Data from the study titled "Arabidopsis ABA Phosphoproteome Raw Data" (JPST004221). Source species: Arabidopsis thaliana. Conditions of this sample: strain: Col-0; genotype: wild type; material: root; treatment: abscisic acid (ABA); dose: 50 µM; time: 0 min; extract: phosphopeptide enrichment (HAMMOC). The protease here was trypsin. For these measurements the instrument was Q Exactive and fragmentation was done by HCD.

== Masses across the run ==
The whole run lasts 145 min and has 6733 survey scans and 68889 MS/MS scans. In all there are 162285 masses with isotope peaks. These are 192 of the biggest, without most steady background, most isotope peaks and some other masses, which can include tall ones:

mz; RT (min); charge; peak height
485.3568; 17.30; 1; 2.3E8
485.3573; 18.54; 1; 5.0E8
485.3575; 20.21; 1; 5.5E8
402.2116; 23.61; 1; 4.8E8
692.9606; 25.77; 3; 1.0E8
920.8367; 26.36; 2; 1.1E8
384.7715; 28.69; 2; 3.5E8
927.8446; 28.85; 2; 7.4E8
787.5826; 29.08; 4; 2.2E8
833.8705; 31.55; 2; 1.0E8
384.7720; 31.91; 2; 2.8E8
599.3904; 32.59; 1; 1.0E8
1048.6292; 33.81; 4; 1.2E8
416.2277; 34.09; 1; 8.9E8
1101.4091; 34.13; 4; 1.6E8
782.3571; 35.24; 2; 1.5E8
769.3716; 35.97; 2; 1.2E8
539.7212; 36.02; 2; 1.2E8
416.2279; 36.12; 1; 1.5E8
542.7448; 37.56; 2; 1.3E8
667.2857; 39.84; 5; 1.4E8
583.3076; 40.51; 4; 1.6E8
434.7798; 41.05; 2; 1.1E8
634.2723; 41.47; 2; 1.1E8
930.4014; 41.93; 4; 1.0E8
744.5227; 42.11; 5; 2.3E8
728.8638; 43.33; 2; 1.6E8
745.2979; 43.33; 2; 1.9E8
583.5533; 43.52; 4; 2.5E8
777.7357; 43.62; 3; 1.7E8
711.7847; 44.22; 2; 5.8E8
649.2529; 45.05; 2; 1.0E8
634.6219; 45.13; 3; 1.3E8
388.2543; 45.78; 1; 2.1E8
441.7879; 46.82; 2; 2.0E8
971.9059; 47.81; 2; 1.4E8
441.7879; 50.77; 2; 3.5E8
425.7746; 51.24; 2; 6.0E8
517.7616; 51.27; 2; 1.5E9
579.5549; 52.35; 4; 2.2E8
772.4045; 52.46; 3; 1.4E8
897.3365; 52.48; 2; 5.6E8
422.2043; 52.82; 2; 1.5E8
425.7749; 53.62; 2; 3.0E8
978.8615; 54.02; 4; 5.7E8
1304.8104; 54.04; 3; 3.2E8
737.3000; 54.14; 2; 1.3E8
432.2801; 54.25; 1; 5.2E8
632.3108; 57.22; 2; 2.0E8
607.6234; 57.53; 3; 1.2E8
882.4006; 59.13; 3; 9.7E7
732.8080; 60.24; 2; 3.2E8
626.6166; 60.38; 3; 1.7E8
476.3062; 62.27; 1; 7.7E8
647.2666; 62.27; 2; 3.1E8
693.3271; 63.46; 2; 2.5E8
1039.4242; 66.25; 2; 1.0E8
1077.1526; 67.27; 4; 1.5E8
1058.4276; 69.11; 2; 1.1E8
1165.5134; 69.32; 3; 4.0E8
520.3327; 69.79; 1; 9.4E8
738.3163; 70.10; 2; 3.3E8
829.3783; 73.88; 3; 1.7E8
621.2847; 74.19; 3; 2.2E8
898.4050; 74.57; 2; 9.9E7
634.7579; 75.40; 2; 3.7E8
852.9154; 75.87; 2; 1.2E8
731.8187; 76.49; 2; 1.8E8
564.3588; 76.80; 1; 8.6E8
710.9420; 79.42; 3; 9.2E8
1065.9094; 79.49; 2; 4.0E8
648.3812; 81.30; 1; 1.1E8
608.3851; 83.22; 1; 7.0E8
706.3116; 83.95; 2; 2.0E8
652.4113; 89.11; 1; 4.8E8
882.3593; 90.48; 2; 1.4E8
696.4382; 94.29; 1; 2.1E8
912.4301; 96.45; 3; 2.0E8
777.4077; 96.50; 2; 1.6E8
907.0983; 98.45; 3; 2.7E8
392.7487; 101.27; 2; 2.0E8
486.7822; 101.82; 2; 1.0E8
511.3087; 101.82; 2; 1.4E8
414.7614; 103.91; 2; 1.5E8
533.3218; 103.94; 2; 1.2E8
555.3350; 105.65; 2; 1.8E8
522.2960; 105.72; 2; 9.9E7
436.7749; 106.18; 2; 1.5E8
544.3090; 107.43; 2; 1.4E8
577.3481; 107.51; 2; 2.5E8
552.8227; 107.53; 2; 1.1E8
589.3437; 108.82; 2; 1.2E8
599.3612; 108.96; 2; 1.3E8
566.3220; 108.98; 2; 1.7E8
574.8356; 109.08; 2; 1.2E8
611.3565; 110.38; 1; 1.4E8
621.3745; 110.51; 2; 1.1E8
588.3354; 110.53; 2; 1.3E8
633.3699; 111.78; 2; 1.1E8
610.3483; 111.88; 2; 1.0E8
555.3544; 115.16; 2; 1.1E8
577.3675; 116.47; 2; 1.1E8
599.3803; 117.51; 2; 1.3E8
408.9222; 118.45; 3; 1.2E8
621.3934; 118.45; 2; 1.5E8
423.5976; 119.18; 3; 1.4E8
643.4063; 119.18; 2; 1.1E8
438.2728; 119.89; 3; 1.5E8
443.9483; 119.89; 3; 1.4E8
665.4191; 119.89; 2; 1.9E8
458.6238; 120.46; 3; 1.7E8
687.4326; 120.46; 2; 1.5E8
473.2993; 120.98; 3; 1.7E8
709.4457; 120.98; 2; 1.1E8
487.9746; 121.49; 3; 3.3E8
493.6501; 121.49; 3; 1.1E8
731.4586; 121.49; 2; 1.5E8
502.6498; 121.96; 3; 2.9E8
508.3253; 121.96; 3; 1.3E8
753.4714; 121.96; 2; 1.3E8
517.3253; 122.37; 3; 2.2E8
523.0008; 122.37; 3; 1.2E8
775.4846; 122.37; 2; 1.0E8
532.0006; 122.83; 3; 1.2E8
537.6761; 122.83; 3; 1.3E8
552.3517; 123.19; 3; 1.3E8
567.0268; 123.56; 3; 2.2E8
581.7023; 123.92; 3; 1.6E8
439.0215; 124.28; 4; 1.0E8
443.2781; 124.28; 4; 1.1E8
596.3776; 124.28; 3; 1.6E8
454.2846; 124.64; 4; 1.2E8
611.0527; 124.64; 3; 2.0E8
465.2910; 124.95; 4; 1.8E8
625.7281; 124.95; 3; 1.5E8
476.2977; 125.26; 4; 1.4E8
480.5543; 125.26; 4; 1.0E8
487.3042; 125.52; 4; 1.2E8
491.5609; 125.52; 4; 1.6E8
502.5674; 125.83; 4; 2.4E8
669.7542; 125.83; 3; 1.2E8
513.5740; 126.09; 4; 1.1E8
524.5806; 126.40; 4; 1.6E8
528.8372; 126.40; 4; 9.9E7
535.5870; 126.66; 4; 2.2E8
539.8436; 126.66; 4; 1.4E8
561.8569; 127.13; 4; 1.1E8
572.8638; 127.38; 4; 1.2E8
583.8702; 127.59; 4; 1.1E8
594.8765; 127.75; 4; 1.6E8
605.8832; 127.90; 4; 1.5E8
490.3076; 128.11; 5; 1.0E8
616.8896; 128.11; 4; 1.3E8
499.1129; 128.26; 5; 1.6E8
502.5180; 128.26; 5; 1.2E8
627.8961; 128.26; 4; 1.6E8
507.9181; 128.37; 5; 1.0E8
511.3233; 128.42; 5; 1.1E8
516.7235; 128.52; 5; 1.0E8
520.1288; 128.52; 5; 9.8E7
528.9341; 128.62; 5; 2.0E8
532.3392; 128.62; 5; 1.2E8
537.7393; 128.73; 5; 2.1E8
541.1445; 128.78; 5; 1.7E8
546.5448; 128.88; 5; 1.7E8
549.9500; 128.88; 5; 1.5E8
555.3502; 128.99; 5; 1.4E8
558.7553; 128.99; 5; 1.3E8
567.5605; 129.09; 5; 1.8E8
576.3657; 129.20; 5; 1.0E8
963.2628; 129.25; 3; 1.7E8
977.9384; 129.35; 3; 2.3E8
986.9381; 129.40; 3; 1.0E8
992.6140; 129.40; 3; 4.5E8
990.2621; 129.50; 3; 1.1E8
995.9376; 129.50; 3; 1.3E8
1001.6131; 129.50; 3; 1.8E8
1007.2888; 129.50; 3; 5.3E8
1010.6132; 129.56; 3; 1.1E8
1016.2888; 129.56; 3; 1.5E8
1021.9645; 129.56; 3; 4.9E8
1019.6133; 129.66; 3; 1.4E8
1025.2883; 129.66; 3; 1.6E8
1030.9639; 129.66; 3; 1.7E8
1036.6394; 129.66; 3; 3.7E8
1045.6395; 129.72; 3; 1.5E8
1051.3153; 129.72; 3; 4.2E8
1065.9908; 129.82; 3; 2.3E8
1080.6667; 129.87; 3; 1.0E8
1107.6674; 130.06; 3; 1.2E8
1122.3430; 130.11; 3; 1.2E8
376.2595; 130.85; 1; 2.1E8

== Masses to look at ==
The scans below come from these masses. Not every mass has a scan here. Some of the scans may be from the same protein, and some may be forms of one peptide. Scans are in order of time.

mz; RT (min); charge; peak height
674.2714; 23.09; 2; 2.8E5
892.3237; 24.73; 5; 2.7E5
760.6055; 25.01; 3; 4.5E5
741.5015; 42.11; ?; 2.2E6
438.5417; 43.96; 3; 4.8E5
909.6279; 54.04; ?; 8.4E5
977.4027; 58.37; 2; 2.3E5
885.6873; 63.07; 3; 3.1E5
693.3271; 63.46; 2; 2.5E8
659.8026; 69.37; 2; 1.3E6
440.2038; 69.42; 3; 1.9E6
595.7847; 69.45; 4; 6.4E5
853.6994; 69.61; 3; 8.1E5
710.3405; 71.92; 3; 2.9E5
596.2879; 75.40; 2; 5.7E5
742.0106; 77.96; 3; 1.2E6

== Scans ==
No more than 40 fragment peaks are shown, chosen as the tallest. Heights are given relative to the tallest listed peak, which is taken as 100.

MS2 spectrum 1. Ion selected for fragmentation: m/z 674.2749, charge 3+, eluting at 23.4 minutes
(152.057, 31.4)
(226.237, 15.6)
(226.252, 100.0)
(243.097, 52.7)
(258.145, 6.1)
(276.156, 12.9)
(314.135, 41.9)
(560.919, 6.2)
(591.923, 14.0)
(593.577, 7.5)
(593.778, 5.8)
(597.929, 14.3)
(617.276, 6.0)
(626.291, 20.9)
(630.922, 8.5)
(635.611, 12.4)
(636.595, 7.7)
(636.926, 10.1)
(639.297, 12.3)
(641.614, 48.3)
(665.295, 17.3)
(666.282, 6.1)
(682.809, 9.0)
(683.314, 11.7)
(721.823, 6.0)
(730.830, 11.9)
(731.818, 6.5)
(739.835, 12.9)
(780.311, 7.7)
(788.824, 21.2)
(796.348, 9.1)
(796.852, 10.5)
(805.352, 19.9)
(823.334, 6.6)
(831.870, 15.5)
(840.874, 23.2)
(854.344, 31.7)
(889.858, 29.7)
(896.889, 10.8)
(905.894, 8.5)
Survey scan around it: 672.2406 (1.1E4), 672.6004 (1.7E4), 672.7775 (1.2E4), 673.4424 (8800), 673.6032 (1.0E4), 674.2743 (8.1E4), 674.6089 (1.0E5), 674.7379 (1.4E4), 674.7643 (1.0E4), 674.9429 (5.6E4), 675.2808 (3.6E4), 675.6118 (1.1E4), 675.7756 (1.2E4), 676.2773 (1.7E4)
Fragment assignments: y2+ +EK = 276.156, y7+ = 823.334, y13++ = 788.824, y14++ +M = 854.344, y15++ +A = 889.858, y15+++ = 593.577, y16+++ +E = 636.595, b2+ +[Acetyl]-AE = 243.097, b3+ +A = 314.135, y2-H2O+ = 258.145, y11-H3PO4++ = 639.297, y12-H3PO4++ = 682.809, y13-H3PO4++ = 739.835, y13-NH3++ = 780.311, y14-H3PO4++ = 805.352, y15-H3PO4++ = 840.874, prec-H3PO4+++ = 641.614, y16+++ isotope = 636.926, y12-H3PO4++ isotope = 683.314
Potential peptides: {"[Acetyl]-AEAMNSS[Phospho]EKKDESSEEK": "40%", "[Acetyl]-AEAMNSSEKKDES[Phospho]SEEK": "30%", "[Acetyl]-AEAMNSSEKKDESS[Phospho]EEK": "20%"}

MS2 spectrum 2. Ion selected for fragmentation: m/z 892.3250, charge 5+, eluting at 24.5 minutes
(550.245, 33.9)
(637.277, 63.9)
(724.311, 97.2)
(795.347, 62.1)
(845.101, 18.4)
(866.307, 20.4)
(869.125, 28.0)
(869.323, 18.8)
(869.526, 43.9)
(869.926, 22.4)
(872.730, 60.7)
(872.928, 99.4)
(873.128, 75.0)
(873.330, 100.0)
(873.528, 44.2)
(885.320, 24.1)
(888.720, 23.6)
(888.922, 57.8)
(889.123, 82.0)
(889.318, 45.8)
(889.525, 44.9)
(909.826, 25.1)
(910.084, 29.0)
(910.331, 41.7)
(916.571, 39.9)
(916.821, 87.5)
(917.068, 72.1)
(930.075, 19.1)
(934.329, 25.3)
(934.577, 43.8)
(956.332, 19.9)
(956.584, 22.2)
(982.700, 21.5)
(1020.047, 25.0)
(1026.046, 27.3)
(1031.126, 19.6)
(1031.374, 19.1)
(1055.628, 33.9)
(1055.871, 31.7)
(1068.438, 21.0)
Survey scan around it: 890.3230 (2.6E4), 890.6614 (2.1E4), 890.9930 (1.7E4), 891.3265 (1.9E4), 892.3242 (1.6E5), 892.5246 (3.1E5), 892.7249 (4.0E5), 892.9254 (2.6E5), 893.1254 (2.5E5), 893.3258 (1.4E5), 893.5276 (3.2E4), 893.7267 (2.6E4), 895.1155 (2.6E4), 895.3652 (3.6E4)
Fragment assignments: y5+ = 550.245, y6+ +S = 637.277, y7+ +S = 724.311, y8+ +A = 795.347, y11+ +SGE = 1068.438, y26+++ = 982.700, prec-H3PO4^5 = 872.730, prec-H2O^5 = 888.720, prec-NH3^5 = 888.922, prec-H3PO4^5 isotope = 872.928, prec-H3PO4^5 2nd isotope = 873.128, prec-H3PO4^5 3rd isotope = 873.330, prec-NH3^5 isotope = 889.123, prec-NH3^5 2nd isotope = 889.318, prec-NH3^5 3rd isotope = 889.525
Potential peptides: {"[Gln->pyro-Glu]-QKPFDEDDS[Phospho]EEEDDNNHHC[Carbamidomethyl]DHNHEHSESGEASSSNDSK": "35%", "[Gln->pyro-Glu]-QKPFDEDDSEEEDDNNHHC[Carbamidomethyl]DHNHEHS[Phospho]ESGEASSSNDSK": "20%"}

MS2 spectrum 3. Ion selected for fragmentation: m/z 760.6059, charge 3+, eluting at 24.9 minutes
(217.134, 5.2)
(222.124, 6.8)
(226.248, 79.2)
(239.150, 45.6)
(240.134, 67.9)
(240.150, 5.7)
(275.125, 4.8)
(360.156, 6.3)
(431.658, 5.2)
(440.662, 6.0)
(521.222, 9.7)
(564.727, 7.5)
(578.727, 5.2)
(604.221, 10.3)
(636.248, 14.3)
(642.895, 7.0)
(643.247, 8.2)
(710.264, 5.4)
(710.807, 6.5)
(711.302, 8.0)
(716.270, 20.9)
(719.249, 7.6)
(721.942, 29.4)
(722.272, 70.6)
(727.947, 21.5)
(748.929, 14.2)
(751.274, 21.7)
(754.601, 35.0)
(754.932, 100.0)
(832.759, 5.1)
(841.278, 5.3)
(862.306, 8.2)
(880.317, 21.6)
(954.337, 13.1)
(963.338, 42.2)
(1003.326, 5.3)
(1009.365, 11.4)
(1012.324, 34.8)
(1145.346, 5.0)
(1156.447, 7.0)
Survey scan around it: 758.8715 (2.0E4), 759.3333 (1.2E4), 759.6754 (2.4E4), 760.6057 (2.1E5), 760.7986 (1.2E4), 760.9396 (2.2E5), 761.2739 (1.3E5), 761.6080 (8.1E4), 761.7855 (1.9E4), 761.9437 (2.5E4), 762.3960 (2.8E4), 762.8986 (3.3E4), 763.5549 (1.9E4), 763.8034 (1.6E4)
Fragment assignments: y4+ = 521.222, y5+ +D = 636.248, y6+ +D = 751.274, y7+ +E = 880.317, y7++ = 440.662, y8+ +E = 1009.365, y13++ = 832.759, y16++ +PFD = 1012.324, y2-H2O+ = 275.125, y7-H2O+ = 862.306, y7-H2O++ = 431.658, y10-H3PO4++ = 604.221, y12-H3PO4++ = 719.249, y14-H3PO4++ = 841.278, y16-H3PO4++ = 963.338, y16-H2O++ = 1003.326, b2-H2O+ = 239.150, b2-NH3+ = 240.134, prec-H3PO4+++ = 727.947, prec-H2O+++ = 754.601, prec-NH3+++ = 754.932, internal PFD = 360.156
Potential peptides: {"QKPFDEDDS[Phospho]EEEDDNNHH": "99%"}

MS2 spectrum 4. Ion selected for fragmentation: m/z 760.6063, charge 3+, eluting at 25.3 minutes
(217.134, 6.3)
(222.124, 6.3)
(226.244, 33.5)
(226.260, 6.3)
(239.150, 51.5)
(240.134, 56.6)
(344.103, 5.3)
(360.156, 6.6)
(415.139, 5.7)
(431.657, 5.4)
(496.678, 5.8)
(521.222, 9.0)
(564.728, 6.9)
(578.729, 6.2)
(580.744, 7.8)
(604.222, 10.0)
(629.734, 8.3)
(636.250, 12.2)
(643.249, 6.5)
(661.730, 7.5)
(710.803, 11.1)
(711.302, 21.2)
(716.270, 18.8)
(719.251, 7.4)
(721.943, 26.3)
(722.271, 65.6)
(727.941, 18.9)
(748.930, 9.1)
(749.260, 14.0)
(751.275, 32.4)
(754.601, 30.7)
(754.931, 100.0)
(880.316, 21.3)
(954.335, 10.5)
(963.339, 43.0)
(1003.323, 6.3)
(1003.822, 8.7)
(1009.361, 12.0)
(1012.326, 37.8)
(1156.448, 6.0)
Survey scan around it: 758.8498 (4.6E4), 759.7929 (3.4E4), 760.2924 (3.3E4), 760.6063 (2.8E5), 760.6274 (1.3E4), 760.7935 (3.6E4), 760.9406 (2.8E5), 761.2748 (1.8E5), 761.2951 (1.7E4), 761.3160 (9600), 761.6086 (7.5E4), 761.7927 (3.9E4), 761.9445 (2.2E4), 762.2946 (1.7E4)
Same precursor as scan 3 and at about the same time. Recurring here: scan 3's y4+, y5+, y6+, y7+, y8+ and y16++.
Fragment assignments: y4+ = 521.222, y5+ +D = 636.250, y6+ +D = 751.275, y7+ +E = 880.316, y8+ +E = 1009.361, y16++ = 1012.326, y7-H2O++ = 431.657, y11-H3PO4++ = 661.730, y16-H3PO4++ = 963.339, y16-H2O++ = 1003.323, y16-NH3++ = 1003.822, b2-H2O+ = 239.150, b2-NH3+ = 240.134, prec-H3PO4+++ = 727.941, prec-H2O+++ = 754.601, prec-NH3+++ = 754.931, internal PFD = 360.156, internal PFDED = 604.222, internal PFDEDD = 719.251
Potential peptides: {"QKPFDEDDS[Phospho]EEEDDNNHH": "99%"}

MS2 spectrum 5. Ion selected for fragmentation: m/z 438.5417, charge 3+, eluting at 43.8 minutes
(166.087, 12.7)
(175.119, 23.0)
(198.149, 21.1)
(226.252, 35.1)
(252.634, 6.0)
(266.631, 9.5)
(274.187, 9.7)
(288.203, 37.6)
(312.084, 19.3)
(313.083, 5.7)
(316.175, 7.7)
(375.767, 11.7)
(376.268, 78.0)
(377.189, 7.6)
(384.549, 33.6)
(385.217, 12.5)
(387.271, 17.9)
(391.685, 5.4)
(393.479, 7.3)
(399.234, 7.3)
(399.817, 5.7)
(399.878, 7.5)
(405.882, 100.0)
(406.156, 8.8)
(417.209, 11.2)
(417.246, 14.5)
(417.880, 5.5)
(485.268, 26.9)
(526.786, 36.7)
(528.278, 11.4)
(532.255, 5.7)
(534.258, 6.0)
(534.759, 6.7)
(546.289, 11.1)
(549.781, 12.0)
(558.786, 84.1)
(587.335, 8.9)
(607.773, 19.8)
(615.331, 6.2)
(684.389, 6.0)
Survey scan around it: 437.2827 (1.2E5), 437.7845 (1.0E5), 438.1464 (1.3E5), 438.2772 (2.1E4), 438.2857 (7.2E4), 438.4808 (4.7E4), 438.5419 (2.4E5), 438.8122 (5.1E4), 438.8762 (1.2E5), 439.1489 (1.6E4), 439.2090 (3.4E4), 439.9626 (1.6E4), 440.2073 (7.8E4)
Fragment assignments: y1+ +R = 175.119, y2+ +V = 274.187, y3+ +L = 387.271, y6++ +PS[Phospho]M = 391.685, y8++ +RE = 534.258, y9++ +M[Oxidation] = 607.773, b4+ = 532.255, b4++ = 266.631, y5-H3PO4+ = 587.335, y6-H3PO4+ = 684.389, y8-H3PO4++ = 485.268, y9-H3PO4++ = 558.786, prec-H3PO4+++ = 405.882, prec-CH4SO+++ = 417.209, y8++ isotope = 534.759
Potential peptides: {"VM[Oxidation]REPS[Phospho]MLVR": "99%"}

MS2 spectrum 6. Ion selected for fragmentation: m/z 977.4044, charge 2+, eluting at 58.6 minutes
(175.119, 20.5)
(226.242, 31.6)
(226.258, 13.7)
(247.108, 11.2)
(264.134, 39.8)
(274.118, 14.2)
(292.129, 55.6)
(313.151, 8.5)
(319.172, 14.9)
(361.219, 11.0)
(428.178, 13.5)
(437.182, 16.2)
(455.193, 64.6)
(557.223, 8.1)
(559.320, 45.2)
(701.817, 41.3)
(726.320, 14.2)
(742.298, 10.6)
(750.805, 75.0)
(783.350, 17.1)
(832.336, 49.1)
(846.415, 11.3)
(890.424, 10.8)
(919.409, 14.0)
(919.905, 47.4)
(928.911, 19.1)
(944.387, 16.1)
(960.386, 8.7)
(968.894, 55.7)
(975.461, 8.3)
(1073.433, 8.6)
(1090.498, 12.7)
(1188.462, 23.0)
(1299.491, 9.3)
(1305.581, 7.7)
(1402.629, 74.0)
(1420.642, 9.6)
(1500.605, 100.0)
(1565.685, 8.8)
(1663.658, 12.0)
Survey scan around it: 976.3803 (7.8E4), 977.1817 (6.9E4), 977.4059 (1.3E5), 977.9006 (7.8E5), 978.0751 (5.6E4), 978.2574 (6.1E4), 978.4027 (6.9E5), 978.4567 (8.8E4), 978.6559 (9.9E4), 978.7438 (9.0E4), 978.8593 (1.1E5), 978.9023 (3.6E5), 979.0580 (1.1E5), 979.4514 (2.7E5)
Fragment assignments: y1+ +R = 175.119, y3+ +GS = 319.172, y8+ = 890.424, y14-H3PO4+ = 1420.642, y14-H2O+ = 1500.605, y14-H2O++ = 750.805, prec-NH3++ = 968.894
Potential peptides: {"SSSSSSSSSS[Phospho]LEEEALGSR": "10%", "SSSSSSSS[Phospho]SSLEEEALGSR": "10%", "SSSSSSSSS[Phospho]SLEEEALGSR": "10%", "SSSSSSS[Phospho]SSSLEEEALGSR": "10%"}

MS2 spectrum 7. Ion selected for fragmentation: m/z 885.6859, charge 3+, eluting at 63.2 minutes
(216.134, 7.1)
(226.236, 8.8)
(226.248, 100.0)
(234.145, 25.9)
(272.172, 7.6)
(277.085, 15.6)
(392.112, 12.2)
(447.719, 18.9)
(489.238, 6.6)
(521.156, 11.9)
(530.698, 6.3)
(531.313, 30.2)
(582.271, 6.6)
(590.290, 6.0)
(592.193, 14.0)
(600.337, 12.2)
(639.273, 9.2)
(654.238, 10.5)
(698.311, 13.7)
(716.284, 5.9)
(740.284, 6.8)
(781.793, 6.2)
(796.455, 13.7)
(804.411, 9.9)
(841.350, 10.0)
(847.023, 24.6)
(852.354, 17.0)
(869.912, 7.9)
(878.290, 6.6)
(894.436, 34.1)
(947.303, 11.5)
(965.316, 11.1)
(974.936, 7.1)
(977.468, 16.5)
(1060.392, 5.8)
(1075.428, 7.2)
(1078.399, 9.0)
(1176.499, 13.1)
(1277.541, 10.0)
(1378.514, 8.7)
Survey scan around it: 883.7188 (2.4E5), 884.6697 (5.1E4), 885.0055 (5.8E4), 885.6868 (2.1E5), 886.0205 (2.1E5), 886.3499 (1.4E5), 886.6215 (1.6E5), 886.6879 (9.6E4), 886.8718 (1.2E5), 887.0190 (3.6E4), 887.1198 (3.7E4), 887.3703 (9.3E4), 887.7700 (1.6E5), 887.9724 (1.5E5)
Fragment assignments: y2+ +SK = 234.145, y5+ +PSL = 531.313, y6+ +S[Phospho] = 698.311, y8+ +PV = 894.436, y8++ = 447.719, y10+ +TT[Phospho] = 1176.499, y11+ +T = 1277.541, y11++ = 639.273, b2+ +M[Oxidation]E = 277.085, b3+ +D = 392.112, b4+ +E = 521.156, b5+ +A = 592.193, b9+ = 878.290, b10+ +S = 965.316, b11+ +I = 1078.399, b14+ +NDA = 1378.514, y2-H2O+ = 216.134, y6-H3PO4+ = 600.337, y8-H3PO4+ = 796.455, y9-H3PO4+ = 977.468, y9-H3PO4++ = 489.238, y11-H3PO4++ = 590.290, b10-H2O+ = 947.303, b11-H2O+ = 1060.392
Potential peptides: {"M[Oxidation]EDEAGGGDSINDATTT[Phospho]PVS[Phospho]PSLSK": "95%"}

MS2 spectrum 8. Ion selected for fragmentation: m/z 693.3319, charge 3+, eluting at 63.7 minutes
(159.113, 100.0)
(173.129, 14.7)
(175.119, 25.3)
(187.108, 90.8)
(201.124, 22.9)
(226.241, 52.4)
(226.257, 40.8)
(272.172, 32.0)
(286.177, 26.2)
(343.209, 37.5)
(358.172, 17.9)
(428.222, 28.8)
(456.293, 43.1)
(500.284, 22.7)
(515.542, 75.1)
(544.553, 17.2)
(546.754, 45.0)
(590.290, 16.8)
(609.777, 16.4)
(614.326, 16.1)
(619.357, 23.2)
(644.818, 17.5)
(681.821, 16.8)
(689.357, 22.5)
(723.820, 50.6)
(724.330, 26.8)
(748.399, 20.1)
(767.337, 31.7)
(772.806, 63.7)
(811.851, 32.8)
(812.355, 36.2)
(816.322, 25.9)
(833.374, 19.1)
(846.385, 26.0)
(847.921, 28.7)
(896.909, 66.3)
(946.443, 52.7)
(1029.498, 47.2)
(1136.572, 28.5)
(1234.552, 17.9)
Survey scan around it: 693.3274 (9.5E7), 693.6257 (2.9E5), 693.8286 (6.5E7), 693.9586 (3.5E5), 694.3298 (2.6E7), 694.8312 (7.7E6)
Fragment assignments: y1+ +R = 175.119, y4+ +PID = 500.284, y5+ +N = 614.326, y10+ = 1234.552, y11++ +K = 681.821, y14++ +EEA = 846.385, y15++ +T = 896.909, y16++ +V = 946.443, b2+ +SV = 187.108, b3+ +V = 286.177, y10-H3PO4+ = 1136.572, y15-H3PO4++ = 847.921, a2+ = 159.113, internal VT-CO = 173.129, internal VT = 201.124
Potential peptides: {"SVVTEEAKPNS[Phospho]IENPIDR": "90%"}

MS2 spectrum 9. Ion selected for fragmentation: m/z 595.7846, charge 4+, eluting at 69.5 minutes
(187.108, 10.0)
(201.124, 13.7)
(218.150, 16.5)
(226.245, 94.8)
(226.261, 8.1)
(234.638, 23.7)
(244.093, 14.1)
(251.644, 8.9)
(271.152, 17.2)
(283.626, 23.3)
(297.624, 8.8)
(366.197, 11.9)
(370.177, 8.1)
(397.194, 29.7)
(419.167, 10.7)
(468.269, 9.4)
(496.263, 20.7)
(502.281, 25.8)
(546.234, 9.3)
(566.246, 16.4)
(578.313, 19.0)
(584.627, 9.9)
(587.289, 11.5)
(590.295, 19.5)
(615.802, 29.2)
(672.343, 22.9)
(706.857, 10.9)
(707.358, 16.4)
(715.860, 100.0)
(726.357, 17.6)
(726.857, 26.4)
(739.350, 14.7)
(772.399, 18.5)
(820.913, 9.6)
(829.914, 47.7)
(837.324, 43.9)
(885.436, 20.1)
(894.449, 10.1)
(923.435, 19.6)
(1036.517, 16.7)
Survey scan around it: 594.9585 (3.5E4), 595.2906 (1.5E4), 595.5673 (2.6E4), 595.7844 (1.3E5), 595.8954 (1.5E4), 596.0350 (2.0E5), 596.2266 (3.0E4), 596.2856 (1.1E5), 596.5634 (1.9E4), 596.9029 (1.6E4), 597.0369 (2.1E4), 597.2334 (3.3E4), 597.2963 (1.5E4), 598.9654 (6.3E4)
Fragment assignments: y2+ +AK = 218.150, y6+ = 578.313, y7+ +E = 707.358, y9+ +DT = 923.435, y10+ +L = 1036.517, y11++ +H = 587.289, y12++ +G = 615.802, y13++ +L = 672.343, y14++ +S = 715.860, y15++ +L = 772.399, y16++ +D = 829.914, b2+ +RN = 271.152, b5++ +S[Phospho]GV = 297.624, b7+ +QD = 837.324, b7++ = 419.167, y2-NH3+ = 201.124, y14-H2O++ = 706.857, y16-H2O++ = 820.913, y17-NH3++ = 885.436, b4-H3PO4+ = 397.194, b5-H3PO4+ = 496.263, b7-H3PO4+ = 739.350, b7-H3PO4++ = 370.177, internal SV = 187.108, internal QD = 244.093
Potential peptides: {"RNS[Phospho]GVQDLSLGHLDTESSSVAK": "99%"}

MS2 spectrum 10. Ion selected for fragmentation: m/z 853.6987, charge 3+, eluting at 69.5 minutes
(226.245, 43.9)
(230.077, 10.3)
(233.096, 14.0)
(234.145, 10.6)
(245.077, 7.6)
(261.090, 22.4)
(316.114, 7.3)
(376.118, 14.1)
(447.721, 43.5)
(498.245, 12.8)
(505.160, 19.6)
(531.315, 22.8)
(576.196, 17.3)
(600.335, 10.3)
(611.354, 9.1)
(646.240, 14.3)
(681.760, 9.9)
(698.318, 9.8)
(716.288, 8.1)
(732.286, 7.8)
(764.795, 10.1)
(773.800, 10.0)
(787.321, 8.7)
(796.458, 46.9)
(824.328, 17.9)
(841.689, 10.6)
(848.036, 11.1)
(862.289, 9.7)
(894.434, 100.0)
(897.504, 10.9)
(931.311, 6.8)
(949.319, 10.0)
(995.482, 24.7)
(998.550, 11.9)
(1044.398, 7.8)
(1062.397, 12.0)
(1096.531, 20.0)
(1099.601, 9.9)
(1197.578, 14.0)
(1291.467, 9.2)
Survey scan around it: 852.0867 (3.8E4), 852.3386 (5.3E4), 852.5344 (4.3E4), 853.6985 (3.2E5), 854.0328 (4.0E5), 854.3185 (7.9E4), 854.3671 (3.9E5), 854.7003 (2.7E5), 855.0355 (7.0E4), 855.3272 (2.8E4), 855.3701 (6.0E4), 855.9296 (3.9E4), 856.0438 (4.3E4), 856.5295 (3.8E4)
Relative to scan 7, this peptide measures about 95.96 Da lighter. The peaks in common include scan 7's y2+, y5+, y6+, y8+ and y8++.
Fragment assignments: y2+ +SK = 234.145, y5+ +PSL = 531.315, y6+ +S[Phospho] = 698.318, y8+ +PV = 894.434, y8++ = 447.721, y9+ +T = 995.482, y9++ = 498.245, y10+ +T = 1096.531, y11+ +T = 1197.578, b2+ +ME = 261.090, b3+ +D = 376.118, b4+ +E = 505.160, b5+ +A = 576.196, b9+ = 862.289, b10+ +S = 949.319, b11+ +I = 1062.397, b13+ +ND = 1291.467, y6-H3PO4+ = 600.335, y8-H3PO4+ = 796.458, y9-H3PO4+ = 897.504, y10-H3PO4+ = 998.550, y11-H3PO4+ = 1099.601, b10-H2O+ = 931.311, b11-H2O+ = 1044.398, a2+ = 233.096, internal ND = 230.077, internal ED = 245.077, internal DEA = 316.114
Potential peptides: {"MEDEAGGGDSINDATTTPVS[Phospho]PSLSK": "98%"}

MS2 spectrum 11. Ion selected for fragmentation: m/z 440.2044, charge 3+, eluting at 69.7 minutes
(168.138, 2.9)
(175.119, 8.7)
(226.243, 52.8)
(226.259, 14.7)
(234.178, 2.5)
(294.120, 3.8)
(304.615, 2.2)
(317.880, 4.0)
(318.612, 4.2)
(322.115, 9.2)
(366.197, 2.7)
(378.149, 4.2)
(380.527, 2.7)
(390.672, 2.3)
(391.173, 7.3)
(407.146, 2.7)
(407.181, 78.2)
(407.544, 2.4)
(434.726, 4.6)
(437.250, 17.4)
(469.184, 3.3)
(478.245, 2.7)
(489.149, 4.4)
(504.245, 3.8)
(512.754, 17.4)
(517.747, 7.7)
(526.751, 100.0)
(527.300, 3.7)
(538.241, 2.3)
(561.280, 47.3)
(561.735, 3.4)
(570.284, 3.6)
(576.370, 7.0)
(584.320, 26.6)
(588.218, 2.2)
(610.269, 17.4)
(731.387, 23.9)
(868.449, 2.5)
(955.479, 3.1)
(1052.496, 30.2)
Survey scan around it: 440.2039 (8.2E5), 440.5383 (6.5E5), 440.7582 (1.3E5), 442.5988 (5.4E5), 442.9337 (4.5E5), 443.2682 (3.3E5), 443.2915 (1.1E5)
Fragment assignments: y1+ +R = 175.119, y3+ +YV = 437.250, y4+ +F = 584.320, y5+ +F = 731.387, y5++ = 366.197, y6+ +H = 868.449, y6++ = 434.726, y7+ +S = 955.479, y7++ = 478.245, y9++ +PS[Phospho] = 610.269, y9+++ = 407.181, b5+ = 588.218, y8-H3PO4++ = 512.754, y9-H3PO4++ = 561.280, prec-H3PO4+++ = 407.544, internal PS[Phospho]SH = 489.149
Potential peptides: {"VPS[Phospho]SHFFYVR": "98%"}

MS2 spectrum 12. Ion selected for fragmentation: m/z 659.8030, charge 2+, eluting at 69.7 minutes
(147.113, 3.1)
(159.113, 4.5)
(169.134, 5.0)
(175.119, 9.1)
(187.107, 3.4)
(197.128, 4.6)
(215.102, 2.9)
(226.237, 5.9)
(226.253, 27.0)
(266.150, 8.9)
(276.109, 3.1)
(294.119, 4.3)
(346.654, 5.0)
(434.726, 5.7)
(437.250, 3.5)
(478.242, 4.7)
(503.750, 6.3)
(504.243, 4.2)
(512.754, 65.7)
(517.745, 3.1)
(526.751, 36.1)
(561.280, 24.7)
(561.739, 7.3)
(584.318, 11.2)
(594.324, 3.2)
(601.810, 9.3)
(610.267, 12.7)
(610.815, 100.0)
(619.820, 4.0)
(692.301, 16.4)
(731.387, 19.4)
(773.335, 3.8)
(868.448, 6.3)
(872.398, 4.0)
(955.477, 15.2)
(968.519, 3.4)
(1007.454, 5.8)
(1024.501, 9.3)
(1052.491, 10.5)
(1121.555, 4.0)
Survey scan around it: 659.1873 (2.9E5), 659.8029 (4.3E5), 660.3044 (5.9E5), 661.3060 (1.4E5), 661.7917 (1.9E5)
The same neutral mass as scan 11, in a different charge state and at about the same time. The peaks in common include scan 11's y3+, y4+, y5+, y6+, y6++, y7+, y7++ and y9++.
Fragment assignments: y1+ +R = 175.119, y3+ +YV = 437.250, y4+ +F = 584.318, y5+ +F = 731.387, y6+ +H = 868.448, y6++ = 434.726, y7+ +S = 955.477, y7++ = 478.242, y8++ +S[Phospho] = 561.739, y9++ +P = 610.267, b2+ +VP = 197.128, y8-H3PO4+ = 1024.501, y8-H3PO4++ = 512.754, y9-H3PO4+ = 1121.555, y9-H3PO4++ = 561.280, b3-H3PO4+ = 266.150, a2+ = 169.134, prec-H3PO4++ = 610.815
Potential peptides: {"VPS[Phospho]SHFFYVR": "99%"}

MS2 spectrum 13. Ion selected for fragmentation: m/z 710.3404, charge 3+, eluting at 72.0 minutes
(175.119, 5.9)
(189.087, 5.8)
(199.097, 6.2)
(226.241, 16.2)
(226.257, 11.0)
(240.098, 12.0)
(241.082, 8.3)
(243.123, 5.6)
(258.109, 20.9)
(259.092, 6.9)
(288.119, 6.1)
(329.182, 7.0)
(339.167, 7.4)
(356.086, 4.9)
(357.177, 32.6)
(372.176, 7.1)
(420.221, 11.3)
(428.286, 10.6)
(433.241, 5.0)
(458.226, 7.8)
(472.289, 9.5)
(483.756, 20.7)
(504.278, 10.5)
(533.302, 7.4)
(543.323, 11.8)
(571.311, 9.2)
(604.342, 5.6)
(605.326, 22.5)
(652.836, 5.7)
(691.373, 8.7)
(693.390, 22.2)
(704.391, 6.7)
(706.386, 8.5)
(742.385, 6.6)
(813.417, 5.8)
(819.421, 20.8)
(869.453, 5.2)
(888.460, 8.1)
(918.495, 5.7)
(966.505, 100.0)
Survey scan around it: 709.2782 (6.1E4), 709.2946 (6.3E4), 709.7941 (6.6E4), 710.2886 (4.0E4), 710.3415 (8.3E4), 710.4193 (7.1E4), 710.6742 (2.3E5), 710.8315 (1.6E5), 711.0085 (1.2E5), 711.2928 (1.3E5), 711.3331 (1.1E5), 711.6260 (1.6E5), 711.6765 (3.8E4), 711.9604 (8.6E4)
Fragment assignments: y4+ = 433.241, y5+ +A = 504.278, y6+ +T = 605.326, y7+ +V = 704.391, y8+ +D = 819.421, y9+ +V = 918.495, b3+ +ATD = 288.119, b5+ +VA = 458.226, b6+ +I = 571.311
Potential peptides: {"ATDVAIS[Phospho]PTSSTVDVTATQGK": "50%", "ATDVAISPTS[Phospho]STVDVTATQGK": "15%", "ATDVAISPTSS[Phospho]TVDVTATQGK": "15%", "ATDVAISPT[Phospho]SSTVDVTATQGK": "5%"}

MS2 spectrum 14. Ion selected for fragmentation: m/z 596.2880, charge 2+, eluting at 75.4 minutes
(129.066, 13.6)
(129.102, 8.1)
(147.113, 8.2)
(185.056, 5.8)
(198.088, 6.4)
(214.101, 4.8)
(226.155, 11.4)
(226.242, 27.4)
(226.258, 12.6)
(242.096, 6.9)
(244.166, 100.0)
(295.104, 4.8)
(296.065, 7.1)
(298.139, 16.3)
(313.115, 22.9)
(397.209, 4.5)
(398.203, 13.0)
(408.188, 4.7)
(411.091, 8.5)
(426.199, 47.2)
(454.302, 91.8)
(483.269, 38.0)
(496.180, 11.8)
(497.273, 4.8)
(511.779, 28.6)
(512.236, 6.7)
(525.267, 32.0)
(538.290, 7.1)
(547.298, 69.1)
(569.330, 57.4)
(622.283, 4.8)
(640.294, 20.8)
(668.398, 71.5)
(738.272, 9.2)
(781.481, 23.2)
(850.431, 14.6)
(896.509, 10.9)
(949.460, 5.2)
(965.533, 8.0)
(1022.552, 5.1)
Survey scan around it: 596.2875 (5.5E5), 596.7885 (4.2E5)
Fragment assignments: y1+ +K = 147.113, y2+ +P = 244.166, y4+ +PL = 454.302, y5+ +D = 569.330, y6+ +V = 668.398, y7+ +L = 781.481, y8+ +D = 896.509, b2+ +AG = 129.066, b3+ +S[Phospho] = 296.065, b4+ +D = 411.091, b7+ +LVD = 738.272, y1-H2O+ = 129.102, y2-H2O+ = 226.155, y9-H3PO4+ = 965.533, y9-H3PO4++ = 483.269, y10-H3PO4+ = 1022.552, y10-H3PO4++ = 511.779, b3-H3PO4+ = 198.088, b4-H3PO4+ = 313.115, b5-H3PO4+ = 426.199, b6-H3PO4+ = 525.267, b7-H3PO4+ = 640.294, b9-H3PO4+ = 850.431, prec-H3PO4++ = 547.298
Potential peptides: {"AGS[Phospho]DLVDPLPK": "99%"}

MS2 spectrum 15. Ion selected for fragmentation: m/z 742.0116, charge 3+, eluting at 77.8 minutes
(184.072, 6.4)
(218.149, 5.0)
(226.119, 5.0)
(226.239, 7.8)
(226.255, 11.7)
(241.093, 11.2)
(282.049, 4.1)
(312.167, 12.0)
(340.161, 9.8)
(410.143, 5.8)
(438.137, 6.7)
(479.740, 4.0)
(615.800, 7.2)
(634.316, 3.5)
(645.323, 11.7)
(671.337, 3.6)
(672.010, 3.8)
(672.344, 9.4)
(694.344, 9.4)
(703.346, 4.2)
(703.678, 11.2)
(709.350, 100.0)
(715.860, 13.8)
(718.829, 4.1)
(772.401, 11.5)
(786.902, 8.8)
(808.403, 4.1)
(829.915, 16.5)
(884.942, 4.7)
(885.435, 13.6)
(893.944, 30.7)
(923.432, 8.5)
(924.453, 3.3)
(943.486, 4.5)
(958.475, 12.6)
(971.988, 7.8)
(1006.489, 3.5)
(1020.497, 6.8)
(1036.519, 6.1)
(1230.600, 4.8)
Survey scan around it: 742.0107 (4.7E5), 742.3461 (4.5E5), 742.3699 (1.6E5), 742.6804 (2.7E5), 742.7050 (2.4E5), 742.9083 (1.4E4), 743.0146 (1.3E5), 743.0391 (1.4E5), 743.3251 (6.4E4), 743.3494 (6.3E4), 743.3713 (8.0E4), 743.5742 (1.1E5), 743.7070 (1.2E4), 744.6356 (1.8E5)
Compared with scan 9, this peptide measures about 156.10 Da lighter. Recurring here: scan 9's y2+, y9+, y10+, y12++, y13++, y14++, y15++ and y16++.
Fragment assignments: y2+ +AK = 218.149, y8+ = 808.403, y9+ +D = 923.432, y10+ +L = 1036.519, y12+ +GH = 1230.600, y12++ = 615.800, y13++ +L = 672.344, y14++ +S = 715.860, y15++ +L = 772.401, y16++ +D = 829.915, y17++ +Q = 893.944, y18++ +V = 943.486, y19++ +G = 971.988, b2+ +NS[Phospho] = 282.049, b4+ +GV = 438.137, y17-H2O++ = 884.942, y17-NH3++ = 885.435, b2-H3PO4+ = 184.072, b3-H3PO4+ = 241.093, b4-H3PO4+ = 340.161, a4+ = 410.143, prec-H3PO4+++ = 709.350
Potential peptides: {"NS[Phospho]GVQDLSLGHLDTESSSVAK": "99%"}

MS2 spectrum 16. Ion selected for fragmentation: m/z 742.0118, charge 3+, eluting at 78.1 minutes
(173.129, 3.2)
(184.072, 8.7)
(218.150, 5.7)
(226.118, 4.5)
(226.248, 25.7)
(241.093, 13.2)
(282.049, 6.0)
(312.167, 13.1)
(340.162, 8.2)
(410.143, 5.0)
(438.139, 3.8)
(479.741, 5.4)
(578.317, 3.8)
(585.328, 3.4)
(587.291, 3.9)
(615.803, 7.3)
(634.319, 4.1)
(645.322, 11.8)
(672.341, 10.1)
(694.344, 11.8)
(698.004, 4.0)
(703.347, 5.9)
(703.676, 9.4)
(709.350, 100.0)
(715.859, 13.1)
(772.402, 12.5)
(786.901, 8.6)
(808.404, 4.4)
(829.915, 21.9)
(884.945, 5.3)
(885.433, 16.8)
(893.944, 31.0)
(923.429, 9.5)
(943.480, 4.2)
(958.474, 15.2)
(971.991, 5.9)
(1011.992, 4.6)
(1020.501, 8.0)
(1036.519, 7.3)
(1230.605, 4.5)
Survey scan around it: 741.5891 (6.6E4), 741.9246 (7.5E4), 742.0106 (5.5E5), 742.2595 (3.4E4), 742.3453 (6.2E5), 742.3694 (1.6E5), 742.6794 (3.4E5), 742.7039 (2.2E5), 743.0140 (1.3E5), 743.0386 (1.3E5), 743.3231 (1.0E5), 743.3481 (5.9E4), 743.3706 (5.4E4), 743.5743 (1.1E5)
The same precursor as scan 15 and at about the same time. The peaks in common include scan 15's y12++, y13++, y14++, y15++, y16++, y17++, y18++ and y19++.
Fragment assignments: y2+ +AK = 218.150, y6+ = 578.317, y8+ +TE = 808.404, y9+ +D = 923.429, y10+ +L = 1036.519, y11++ +H = 587.291, y12+ +G = 1230.605, y12++ = 615.803, y13++ +L = 672.341, y14++ +S = 715.859, y15++ +L = 772.402, y16++ +D = 829.915, y17++ +Q = 893.944, y18++ +V = 943.480, y19++ +G = 971.991, b2+ +NS[Phospho] = 282.049, b4+ +GV = 438.139, y17-H2O++ = 884.945, y17-NH3++ = 885.433, b2-H3PO4+ = 184.072, b3-H3PO4+ = 241.093, b4-H3PO4+ = 340.162, a4+ = 410.143, prec-H3PO4+++ = 709.350
Potential peptides: {"NS[Phospho]GVQDLSLGHLDTESSSVAK": "99%"}

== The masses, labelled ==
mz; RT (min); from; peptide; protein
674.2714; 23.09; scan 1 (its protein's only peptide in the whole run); [Acetyl]-AEAMNSS[Phospho]EKKDESSEEK (site uncertain); Regulator of chromosome condensation (RCC1) family protein (F4HQZ1) (rests on one peptide)
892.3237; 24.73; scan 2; [Gln->pyro-Glu]-QKPFDEDDS[Phospho]EEEDDNNHHC[Carbamidomethyl]DHNHEHSESGEASSSNDSK (only a guess); INH3, if the peptide is right
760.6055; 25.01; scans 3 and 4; QKPFDEDDS[Phospho]EEEDDNNHH; INH3
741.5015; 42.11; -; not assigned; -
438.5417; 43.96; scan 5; VM[Oxidation]REPS[Phospho]MLVR; At1g12760
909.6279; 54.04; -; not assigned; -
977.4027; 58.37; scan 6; SSSSSSSSSS[Phospho]LEEEALGSR (only a guess); At1g12760, if the peptide is right
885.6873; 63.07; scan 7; M[Oxidation]EDEAGGGDSINDATTT[Phospho]PVS[Phospho]PSLSK; ABCG3
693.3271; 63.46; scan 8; SVVTEEAKPNS[Phospho]IENPIDR; EIF4E1
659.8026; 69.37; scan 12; VPS[Phospho]SHFFYVR; ABCG3
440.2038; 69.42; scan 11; VPS[Phospho]SHFFYVR; ABCG3
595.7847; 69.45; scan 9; RNS[Phospho]GVQDLSLGHLDTESSSVAK; At1g12760
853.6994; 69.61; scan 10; MEDEAGGGDSINDATTTPVS[Phospho]PSLSK; ABCG3
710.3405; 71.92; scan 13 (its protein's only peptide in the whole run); ATDVAIS[Phospho]PTSSTVDVTATQGK (site uncertain); hypothetical protein (A0A178V973) (rests on one peptide)
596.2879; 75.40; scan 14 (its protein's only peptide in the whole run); AGS[Phospho]DLVDPLPK; ASN2 (rests on one peptide)
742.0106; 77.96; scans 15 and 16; NS[Phospho]GVQDLSLGHLDTESSSVAK; At1g12760

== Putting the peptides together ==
- Scans 5, 9, 15 and 16: 3 peptides of E3 ubiquitin-protein ligase At1g12760 (At1g12760, Q9LN71). These scans cover residues 71-80 and 193-214 of its 408 residues. Scan 6 may belong here too.
- Scans 7, 10, 11 and 12: 2 peptides of ABC transporter G family member 3 (ABCG3, Q9ZUU9). These scans cover residues 25-34 and 61-85 of its 730 residues.